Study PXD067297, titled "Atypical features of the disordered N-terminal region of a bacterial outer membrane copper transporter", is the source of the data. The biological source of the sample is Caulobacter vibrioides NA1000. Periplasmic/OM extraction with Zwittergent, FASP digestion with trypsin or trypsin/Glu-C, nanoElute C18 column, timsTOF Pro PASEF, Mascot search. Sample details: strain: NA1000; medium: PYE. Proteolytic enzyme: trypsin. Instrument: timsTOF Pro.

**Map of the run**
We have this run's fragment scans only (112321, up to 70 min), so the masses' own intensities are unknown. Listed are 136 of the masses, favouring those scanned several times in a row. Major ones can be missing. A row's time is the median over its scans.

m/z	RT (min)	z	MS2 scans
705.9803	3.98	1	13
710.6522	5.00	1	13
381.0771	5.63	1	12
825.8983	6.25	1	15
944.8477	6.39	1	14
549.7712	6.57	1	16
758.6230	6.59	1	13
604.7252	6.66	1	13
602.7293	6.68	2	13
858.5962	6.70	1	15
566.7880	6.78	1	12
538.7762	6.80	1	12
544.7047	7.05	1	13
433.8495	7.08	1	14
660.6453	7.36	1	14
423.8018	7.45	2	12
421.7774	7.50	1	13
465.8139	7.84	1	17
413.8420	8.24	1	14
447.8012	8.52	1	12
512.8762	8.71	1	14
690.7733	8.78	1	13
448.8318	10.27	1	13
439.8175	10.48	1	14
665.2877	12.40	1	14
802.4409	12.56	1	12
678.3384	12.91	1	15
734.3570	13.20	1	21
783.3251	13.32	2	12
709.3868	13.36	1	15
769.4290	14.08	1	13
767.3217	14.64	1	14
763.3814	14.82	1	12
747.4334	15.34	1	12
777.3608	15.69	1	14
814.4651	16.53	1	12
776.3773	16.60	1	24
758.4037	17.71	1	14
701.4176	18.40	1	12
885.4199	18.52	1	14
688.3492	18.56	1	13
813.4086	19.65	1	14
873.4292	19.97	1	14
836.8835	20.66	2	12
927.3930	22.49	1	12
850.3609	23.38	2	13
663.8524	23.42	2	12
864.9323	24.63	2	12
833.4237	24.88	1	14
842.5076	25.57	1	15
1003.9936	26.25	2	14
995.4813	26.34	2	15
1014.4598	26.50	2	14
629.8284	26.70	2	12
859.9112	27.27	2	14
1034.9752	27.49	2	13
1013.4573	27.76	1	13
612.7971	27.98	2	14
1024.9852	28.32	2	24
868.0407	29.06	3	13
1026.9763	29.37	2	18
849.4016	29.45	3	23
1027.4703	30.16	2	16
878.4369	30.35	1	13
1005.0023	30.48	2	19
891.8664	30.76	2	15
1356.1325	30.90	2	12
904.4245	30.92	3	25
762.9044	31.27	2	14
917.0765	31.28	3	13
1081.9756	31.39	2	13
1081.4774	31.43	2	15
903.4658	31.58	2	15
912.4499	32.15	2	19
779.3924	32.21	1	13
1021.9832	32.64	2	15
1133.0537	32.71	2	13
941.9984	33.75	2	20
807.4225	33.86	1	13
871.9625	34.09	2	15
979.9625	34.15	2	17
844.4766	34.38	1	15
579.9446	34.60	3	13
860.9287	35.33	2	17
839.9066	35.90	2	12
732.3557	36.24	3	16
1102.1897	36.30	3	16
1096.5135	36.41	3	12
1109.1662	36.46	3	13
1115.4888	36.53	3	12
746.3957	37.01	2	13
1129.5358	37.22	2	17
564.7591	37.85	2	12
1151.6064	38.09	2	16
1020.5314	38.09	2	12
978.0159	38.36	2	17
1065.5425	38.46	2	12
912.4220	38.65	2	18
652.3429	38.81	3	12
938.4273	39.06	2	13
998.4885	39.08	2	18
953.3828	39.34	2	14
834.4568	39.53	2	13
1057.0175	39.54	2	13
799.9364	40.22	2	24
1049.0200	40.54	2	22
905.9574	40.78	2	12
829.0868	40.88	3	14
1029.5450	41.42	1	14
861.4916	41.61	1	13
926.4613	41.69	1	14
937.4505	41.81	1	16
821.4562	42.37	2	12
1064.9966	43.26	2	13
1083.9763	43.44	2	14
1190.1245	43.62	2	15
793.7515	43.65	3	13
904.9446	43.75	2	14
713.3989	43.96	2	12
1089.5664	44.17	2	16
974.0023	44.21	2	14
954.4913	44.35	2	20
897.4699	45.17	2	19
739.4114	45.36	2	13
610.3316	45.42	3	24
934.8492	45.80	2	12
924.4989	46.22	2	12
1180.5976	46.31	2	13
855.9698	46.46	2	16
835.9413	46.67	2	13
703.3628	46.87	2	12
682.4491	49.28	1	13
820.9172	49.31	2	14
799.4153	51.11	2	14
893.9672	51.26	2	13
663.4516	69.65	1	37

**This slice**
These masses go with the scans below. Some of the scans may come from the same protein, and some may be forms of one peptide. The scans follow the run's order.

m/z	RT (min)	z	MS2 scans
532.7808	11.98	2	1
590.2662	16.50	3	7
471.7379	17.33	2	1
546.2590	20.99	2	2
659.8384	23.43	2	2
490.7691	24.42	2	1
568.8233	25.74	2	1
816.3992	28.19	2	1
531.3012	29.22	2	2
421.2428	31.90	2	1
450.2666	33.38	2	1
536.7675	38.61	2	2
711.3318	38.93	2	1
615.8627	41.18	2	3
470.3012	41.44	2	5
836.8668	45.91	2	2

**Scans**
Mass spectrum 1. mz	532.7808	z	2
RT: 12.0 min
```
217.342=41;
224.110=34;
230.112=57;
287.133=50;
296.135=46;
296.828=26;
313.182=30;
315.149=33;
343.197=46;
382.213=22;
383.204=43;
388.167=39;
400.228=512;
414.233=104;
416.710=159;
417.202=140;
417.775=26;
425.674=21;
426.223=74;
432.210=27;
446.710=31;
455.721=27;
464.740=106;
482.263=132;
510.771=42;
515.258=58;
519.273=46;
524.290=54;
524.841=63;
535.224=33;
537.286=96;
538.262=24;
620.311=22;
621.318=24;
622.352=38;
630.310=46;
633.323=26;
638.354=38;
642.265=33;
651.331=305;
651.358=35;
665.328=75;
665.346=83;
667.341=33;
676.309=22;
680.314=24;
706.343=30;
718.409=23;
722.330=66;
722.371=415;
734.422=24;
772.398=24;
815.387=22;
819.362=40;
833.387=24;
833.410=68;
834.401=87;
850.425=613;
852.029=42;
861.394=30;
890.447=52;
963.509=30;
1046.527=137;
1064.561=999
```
Matched peaks:
y3: 400.228
y4: 537.286
y5: 651.331
y6: 722.371
y7: 850.425
y8: 963.509
y8(2+): 482.263
b3: 343.197
b4: 414.233
b6: 665.328
b8: 890.447
y3-17: 383.204
y4-18: 519.273
y7-17: 833.410
y7-17(2+): 417.202
prec: 1064.561
Proposed sequence: TIQANHPQR
Certainty: 99%

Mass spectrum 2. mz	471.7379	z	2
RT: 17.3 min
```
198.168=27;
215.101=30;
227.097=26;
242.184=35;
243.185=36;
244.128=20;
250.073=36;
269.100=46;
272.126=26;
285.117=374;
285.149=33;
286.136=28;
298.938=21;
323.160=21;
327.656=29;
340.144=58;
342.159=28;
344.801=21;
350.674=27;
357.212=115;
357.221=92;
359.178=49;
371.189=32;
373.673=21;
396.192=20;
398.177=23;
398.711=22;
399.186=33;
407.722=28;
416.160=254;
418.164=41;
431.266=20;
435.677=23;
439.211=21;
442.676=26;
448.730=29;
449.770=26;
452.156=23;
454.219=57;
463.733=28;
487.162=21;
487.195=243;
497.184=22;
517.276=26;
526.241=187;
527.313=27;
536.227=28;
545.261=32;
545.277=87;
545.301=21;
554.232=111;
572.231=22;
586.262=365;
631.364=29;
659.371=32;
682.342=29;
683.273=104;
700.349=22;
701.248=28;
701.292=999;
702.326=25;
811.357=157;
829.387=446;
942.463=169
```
Matched peaks:
y2: 285.117
y3: 416.160
y4: 487.195
y5: 586.262
y6: 701.292
y7: 829.387
b2: 242.184
b3: 357.212
b5: 527.313
y6-18: 683.273
prec: 942.463
int DV: 215.101
int KD: 244.128
int DVA: 286.136
int AMH: 340.144
int VAMH: 439.211
Proposed sequence: LKDVAMHE
Certainty: 99%

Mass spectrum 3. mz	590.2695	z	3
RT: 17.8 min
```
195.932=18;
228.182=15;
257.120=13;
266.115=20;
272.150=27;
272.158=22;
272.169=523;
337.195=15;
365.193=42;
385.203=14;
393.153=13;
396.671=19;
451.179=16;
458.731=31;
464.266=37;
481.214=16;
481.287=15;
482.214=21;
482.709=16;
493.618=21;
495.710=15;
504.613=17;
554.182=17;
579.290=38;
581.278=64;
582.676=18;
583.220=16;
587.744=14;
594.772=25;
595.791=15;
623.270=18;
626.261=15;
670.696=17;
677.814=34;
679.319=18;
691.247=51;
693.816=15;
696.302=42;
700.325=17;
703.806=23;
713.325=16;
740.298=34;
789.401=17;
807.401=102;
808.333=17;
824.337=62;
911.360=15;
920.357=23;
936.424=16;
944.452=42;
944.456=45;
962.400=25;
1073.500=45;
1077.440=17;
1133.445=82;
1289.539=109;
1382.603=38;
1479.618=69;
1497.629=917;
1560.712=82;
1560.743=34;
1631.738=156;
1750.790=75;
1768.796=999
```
Matched peaks:
y2: 272.169
y5: 581.278
y6: 696.302
y8: 962.400
y9: 1077.440
y14: 1560.712
y15: 1631.738
b4: 365.193
b5: 464.266
b6: 579.290
b8: 807.401
b9: 944.456
b10: 1073.500
b11(2+): 594.772
b12(2+): 623.270
b13: 1382.603
b14: 1497.629
y7-17: 808.333
y12-18(2+): 693.816
b8-18: 789.401
b14-18: 1479.618
a4: 337.195
prec: 1768.796
Proposed sequence: HAGVVDLDHEDGHDPR
Certainty: 99%

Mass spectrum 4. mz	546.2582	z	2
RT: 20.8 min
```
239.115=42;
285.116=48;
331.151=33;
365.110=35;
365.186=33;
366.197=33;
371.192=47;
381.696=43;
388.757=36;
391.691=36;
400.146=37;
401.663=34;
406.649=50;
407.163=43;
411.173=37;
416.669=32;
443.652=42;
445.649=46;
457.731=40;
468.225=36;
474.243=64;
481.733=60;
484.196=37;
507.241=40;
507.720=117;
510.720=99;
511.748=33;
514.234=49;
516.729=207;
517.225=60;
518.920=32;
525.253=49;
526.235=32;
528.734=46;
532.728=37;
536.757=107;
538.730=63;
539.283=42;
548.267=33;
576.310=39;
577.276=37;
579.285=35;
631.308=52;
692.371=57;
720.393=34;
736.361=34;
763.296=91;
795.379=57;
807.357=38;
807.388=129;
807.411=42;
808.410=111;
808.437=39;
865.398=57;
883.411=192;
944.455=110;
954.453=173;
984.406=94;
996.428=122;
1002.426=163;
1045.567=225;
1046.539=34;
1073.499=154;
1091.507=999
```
Relative to scan 3, this peptide measures about 677.28 Da lighter. The peaks in common include that scan's b4, b6, b8 and b9. Shifted by that mass: that scan's y8 to 285.116 (y2 here), y9 to 400.146 (y3 here), y14 to 883.411 (y8 here), y15 to 954.453 (y9 here).
Matched peaks:
y2: 285.116
y3: 400.146
y8: 883.411
y9: 954.453
b4: 365.186
b6: 579.285
b7: 692.371
b8: 807.411
b9: 944.455
y8-18: 865.398
prec: 1091.507
Proposed sequence: HAGVVDLDHE
Certainty: 99%

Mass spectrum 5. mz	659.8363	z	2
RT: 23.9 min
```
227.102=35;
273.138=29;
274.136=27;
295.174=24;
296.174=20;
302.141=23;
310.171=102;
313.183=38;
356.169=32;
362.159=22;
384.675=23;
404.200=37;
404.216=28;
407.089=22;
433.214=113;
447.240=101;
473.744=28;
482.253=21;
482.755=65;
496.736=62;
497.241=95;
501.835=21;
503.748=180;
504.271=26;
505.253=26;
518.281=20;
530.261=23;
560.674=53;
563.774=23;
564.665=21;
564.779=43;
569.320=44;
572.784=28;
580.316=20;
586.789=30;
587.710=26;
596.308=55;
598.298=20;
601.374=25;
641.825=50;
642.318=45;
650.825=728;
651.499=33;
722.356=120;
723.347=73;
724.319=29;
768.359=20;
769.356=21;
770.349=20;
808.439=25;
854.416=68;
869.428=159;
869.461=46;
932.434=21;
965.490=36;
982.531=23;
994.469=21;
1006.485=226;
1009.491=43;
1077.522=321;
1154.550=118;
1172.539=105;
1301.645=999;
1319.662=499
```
Matched peaks:
y2: 310.171
y3: 447.240
y5: 722.356
y6: 869.428
y7: 1006.485
y7(2+): 503.748
y8: 1077.522
b3: 313.183
b8: 1009.491
b8(2+): 505.253
b9(2+): 586.789
b3-18: 295.174
b4-17: 433.214
b7-18: 854.416
b8-17(2+): 496.736
b9-18: 1154.550
prec-18(2+): 650.825
int AHF: 356.169
Proposed sequence: QIAHFFQHYK
Certainty: 99%

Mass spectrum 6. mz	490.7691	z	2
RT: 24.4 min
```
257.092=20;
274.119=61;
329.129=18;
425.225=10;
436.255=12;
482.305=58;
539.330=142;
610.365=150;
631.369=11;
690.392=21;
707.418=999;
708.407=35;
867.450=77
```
Matched peaks:
y4: 482.305
y5: 539.330
y6: 610.365
y7: 707.418
y8: 867.450
b2: 274.119
y7-17: 690.392
int C(cam)PA: 329.129
int PAGPL: 436.255
Proposed sequence: IC(cam)PAGPLPR
Certainty: 99%

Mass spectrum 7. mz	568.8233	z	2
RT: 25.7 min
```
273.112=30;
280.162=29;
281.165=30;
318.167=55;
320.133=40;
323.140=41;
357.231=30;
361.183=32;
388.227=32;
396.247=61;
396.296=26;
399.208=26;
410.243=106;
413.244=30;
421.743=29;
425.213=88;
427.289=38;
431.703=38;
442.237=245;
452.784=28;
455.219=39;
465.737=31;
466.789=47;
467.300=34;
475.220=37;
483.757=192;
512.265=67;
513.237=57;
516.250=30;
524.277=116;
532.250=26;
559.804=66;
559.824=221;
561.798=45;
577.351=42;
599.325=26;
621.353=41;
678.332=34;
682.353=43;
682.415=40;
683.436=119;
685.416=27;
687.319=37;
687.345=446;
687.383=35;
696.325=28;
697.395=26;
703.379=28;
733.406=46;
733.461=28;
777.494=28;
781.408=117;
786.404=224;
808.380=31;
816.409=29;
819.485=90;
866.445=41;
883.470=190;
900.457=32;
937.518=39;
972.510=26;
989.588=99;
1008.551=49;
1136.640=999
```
Matched peaks:
y3: 318.167
y4: 455.219
y7: 682.353
y8: 781.408
y10: 937.518
y11: 1008.551
b8: 682.415
b9: 819.485
b9(2+): 410.243
b10(2+): 466.789
b11: 989.588
prec-18(2+): 559.824
prec: 1136.640
Proposed sequence: KAGVVGLGHIGE
Certainty: 99%

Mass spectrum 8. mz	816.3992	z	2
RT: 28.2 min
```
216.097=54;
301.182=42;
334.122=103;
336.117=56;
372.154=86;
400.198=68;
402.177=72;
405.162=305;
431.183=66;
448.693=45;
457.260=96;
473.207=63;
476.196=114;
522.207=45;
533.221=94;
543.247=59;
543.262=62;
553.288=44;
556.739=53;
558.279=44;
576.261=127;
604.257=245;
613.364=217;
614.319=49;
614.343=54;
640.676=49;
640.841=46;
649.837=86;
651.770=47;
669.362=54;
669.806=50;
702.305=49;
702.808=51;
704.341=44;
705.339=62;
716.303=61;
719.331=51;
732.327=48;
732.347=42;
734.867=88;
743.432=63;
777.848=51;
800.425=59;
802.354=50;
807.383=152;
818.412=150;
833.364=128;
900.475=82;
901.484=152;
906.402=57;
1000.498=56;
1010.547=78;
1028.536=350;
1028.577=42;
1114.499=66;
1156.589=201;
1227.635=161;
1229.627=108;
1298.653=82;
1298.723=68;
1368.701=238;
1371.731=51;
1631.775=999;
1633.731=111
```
Matched peaks:
y4: 457.260
y5: 613.364
y8: 900.475
y10: 1028.536
y12: 1156.589
y13: 1227.635
y13(2+): 614.319
y14: 1298.653
y14(2+): 649.837
b3: 334.122
b4: 405.162
b5: 476.196
b6: 533.221
b7: 604.257
b9: 732.327
b10: 833.364
y14-18(2+): 640.841
a7: 576.261
prec-18(2+): 807.383
prec: 1631.775
Proposed sequence: MMAAAGAGATADRPLVE
Certainty: 99%

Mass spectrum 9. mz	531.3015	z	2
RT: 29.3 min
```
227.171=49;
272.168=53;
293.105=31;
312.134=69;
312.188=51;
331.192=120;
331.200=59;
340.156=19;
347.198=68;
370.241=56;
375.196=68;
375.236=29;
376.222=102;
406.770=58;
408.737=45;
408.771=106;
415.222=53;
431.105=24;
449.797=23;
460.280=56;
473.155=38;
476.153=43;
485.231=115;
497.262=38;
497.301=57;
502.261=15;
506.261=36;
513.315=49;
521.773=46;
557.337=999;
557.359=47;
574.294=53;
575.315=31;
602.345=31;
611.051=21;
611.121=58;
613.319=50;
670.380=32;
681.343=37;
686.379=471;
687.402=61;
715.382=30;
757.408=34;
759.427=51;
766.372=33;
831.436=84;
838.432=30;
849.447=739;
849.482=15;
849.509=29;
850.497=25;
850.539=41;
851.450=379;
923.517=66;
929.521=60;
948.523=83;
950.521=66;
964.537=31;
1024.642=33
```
Matched peaks:
y3: 347.198
y4: 460.280
y5: 557.337
y6: 686.379
y7: 849.447
y8: 948.523
b3: 376.222
y7-18: 831.436
int PLT: 312.188
Proposed sequence: LVYEPLTAR
Certainty: 99%

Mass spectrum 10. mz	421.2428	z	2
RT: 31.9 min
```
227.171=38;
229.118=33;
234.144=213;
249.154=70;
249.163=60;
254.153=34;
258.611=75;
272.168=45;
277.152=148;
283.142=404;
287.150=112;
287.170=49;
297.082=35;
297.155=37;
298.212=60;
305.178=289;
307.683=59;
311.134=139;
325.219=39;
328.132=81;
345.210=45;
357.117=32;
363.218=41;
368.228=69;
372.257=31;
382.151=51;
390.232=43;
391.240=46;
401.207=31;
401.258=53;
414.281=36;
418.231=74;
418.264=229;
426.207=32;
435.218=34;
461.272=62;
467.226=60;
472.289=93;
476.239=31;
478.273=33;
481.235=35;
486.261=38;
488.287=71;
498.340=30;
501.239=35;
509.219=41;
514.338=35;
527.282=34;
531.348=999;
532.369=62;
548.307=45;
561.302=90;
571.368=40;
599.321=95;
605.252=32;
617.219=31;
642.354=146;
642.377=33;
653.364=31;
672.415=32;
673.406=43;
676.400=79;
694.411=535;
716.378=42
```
Matched peaks:
y2: 234.144
y3: 305.178
y4: 418.264
y5: 531.348
y6: 694.411
b2: 311.134
y3-18: 287.170
y6-18: 676.400
a2: 283.142
int YI: 277.152
int ILA: 298.212
int YILA: 461.272
Proposed sequence: FYILASK
Certainty: 99%

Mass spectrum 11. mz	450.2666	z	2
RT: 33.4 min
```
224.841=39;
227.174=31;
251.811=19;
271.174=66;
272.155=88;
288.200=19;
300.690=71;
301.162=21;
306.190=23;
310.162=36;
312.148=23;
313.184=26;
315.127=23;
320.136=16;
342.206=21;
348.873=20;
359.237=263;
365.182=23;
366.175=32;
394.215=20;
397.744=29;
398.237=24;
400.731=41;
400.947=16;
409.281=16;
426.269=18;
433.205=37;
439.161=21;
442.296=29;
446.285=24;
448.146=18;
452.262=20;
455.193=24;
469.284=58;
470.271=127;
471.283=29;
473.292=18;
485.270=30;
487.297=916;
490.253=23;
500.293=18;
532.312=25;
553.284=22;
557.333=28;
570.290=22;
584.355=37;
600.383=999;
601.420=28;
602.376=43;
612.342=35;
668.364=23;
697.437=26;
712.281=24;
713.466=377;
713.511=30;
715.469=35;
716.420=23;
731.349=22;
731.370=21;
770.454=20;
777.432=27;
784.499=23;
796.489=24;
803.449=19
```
Matched peaks:
y2: 288.200
y3: 359.237
y4: 487.297
y5: 600.383
y5(2+): 300.690
y6: 713.466
y7: 784.499
b6: 612.342
y2-17: 271.174
y3-17: 342.206
y4-18: 469.284
y4-17: 470.271
a3: 272.155
int LI: 227.174
int IQA: 313.184
int ALIQ: 426.269
Proposed sequence: DALIQALR
Certainty: 99%

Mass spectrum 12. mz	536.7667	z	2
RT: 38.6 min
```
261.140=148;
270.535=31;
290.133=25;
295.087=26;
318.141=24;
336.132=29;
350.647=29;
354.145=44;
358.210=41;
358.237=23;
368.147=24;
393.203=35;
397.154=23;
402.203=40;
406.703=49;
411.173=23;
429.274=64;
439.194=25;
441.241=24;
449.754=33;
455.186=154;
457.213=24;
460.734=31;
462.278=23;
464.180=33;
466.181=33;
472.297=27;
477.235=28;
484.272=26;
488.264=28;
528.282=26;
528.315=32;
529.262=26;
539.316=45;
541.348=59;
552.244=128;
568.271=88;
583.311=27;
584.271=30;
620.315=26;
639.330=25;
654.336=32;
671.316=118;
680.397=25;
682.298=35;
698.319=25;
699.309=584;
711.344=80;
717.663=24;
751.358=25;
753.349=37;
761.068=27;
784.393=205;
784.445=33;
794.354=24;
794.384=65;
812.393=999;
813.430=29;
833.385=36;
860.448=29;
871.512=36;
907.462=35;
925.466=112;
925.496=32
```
Matched peaks:
y2: 261.140
b3: 354.145
b4: 455.186
b5: 552.244
b6: 699.309
b7: 812.393
b7(2+): 406.703
b8: 925.466
b3-18: 336.132
b7-18: 794.384
b8-18: 907.462
a6: 671.316
a7: 784.393
int PFL: 358.210
Proposed sequence: SHETPFLLE
Certainty: 98%

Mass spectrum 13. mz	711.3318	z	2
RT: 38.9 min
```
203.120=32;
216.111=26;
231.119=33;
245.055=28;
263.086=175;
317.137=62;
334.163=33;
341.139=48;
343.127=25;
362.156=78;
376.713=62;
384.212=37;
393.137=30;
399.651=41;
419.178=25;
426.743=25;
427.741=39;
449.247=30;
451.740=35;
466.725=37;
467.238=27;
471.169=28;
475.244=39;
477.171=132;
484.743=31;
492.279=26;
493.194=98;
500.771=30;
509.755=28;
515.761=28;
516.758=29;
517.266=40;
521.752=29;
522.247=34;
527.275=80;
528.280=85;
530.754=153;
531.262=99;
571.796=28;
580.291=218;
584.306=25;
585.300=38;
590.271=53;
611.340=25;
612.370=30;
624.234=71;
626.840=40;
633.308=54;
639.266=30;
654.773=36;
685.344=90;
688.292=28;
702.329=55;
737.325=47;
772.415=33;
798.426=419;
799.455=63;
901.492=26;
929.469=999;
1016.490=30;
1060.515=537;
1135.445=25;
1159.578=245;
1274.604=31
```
Matched peaks:
y2: 263.086
y3: 362.156
y4: 493.194
y5: 624.234
y6: 737.325
b2: 317.137
b4: 527.275
b5: 584.306
b6: 685.344
b7: 798.426
b8: 929.469
b9: 1060.515
b9(2+): 530.754
b10: 1159.578
b10(2+): 580.291
b11: 1274.604
b9-18(2+): 521.752
b9-17(2+): 522.247
prec-18(2+): 702.329
Proposed sequence: C(cam)RPIGTLMMVDE
Certainty: 99%

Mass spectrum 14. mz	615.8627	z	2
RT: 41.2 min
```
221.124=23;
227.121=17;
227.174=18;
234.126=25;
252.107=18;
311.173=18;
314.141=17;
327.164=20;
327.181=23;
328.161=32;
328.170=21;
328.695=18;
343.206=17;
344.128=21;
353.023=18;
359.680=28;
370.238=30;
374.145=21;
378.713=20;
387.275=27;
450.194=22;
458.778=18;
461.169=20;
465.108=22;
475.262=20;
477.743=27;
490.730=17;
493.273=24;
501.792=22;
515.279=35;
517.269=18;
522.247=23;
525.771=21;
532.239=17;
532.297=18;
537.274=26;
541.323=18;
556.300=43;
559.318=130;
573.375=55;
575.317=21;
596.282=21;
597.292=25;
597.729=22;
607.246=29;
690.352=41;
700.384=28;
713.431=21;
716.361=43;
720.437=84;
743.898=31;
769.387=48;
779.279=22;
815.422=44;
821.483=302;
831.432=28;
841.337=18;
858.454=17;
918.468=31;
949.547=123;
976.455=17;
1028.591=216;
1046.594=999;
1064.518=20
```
Matched peaks:
y3: 387.275
y5: 573.375
y6: 720.437
y7: 821.483
y8: 949.547
y9: 1046.594
y10(2+): 559.318
y3-17: 370.238
y9-18: 1028.591
b5-18: 493.273
int PQT: 327.164
Proposed sequence: IAPQTFSVLVR
Certainty: 99%

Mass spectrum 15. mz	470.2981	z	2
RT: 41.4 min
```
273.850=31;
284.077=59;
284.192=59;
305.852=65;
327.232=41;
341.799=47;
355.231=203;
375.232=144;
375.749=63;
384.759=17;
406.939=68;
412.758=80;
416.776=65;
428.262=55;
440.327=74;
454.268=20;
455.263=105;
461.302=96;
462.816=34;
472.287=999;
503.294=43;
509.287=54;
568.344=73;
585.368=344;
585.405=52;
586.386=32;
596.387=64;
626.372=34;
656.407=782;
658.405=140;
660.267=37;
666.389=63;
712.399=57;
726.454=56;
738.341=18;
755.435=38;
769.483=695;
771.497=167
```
Matched peaks:
y6: 656.407
y7: 769.483
b3: 284.192
prec-18(2+): 461.302
Proposed sequence: IGLISAPLR
Certainty: 50%
Competing matches: none of these, 50%

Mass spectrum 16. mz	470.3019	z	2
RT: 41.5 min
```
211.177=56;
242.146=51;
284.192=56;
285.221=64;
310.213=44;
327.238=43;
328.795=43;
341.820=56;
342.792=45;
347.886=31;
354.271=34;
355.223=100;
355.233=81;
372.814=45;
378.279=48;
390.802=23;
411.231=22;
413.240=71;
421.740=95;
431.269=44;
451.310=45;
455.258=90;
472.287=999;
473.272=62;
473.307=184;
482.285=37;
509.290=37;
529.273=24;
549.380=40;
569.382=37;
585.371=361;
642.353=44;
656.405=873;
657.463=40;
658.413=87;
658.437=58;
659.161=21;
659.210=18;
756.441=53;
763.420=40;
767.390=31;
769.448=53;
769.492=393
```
Matched peaks:
y6: 656.405
y7: 769.492
b3: 284.192
Proposed sequence: IGLISAPLR
Certainty: 65%
Competing matches: none of these, 35%

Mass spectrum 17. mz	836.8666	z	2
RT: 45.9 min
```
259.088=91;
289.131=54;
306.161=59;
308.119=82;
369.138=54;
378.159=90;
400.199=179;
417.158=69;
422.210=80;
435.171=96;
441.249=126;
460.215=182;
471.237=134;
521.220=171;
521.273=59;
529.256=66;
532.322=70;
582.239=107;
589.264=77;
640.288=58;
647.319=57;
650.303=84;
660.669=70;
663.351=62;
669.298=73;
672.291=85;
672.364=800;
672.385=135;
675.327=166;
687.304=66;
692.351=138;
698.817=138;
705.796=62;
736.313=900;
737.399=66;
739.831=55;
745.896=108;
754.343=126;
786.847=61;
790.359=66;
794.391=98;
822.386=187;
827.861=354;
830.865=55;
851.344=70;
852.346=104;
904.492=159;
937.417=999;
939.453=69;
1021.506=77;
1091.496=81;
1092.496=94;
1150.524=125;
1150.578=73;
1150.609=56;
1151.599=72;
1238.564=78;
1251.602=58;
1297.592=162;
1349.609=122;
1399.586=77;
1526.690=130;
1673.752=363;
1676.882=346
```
Matched peaks:
y4: 435.171
y5: 582.239
y7: 736.313
y8: 851.344
b3: 400.199
b4: 471.237
b6: 675.327
b7: 822.386
b8: 937.417
b10: 1091.496
b11: 1238.564
b13(2+): 698.817
y2-18: 259.088
y4-18: 417.158
b8-18(2+): 460.215
b14-18(2+): 754.343
prec-18(2+): 827.861
int PGFGTE: 589.264
b10 iso1: 1092.496
Proposed sequence: VHYAGFFDPGFGTEE
Certainty: 99%

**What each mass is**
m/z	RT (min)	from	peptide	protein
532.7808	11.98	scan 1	TIQANHPQR	lgt
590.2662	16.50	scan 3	HAGVVDLDHEDGHDPR	2'-deoxycytidine 5'-triphosphate deaminase (A0A0H3C8S3)
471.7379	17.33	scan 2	LKDVAMHE	2'-deoxycytidine 5'-triphosphate deaminase (A0A0H3C8S3)
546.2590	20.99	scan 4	HAGVVDLDHE	2'-deoxycytidine 5'-triphosphate deaminase (A0A0H3C8S3)
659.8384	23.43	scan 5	QIAHFFQHYK	ppa
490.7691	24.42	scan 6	IC(cam)PAGPLPR	lgt
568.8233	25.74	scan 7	KAGVVGLGHIGE	Gluconate 2-dehydrogenase (A0A0H3C9W1)
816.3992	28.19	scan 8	MMAAAGAGATADRPLVE	DUF2332 domain-containing protein (A0A0H3CCU0)
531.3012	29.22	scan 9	LVYEPLTAR	2'-deoxycytidine 5'-triphosphate deaminase (A0A0H3C8S3)
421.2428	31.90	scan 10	FYILASK	2'-deoxycytidine 5'-triphosphate deaminase (A0A0H3C8S3)
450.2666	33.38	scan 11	DALIQALR	Gluconate 2-dehydrogenase (A0A0H3C9W1)
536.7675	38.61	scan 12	SHETPFLLE	2'-deoxycytidine 5'-triphosphate deaminase (A0A0H3C8S3)
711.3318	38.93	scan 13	C(cam)RPIGTLMMVDE	ppa
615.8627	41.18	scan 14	IAPQTFSVLVR	2'-deoxycytidine 5'-triphosphate deaminase (A0A0H3C8S3)
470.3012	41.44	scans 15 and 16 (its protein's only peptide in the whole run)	IGLISAPLR (uncertain)	Transcriptional regulator (A0A258DFD8), if the peptide is right (rests on one peptide)
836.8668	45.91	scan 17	VHYAGFFDPGFGTEE	2'-deoxycytidine 5'-triphosphate deaminase (A0A0H3C8S3)

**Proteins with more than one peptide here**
- Scans 1 and 6: 2 peptides of Phosphatidylglycerol--prolipoprotein diacylglyceryl transferase (lgt, B8GZV6). These scans cover residues 182-199 of its 302 residues.
- Scans 2, 3, 4, 9, 10, 12, 14 and 17: 8 peptides of 2'-deoxycytidine 5'-triphosphate deaminase (CCNA_02320, A0A0H3C8S3). These scans cover residues 67-74, 145-155, 196-211, 231-237, 262-276, 290-298 and 306-314 of its 341 residues.
- Scans 5 and 13: 2 peptides of Inorganic pyrophosphatase (ppa, Q9AC20). These scans cover residues 88-99 and 134-143 of its 177 residues.
- Scans 7 and 11: 2 peptides of Gluconate 2-dehydrogenase (CCNA_02230, A0A0H3C9W1). These scans cover residues 152-163 and 244-251 of its 319 residues.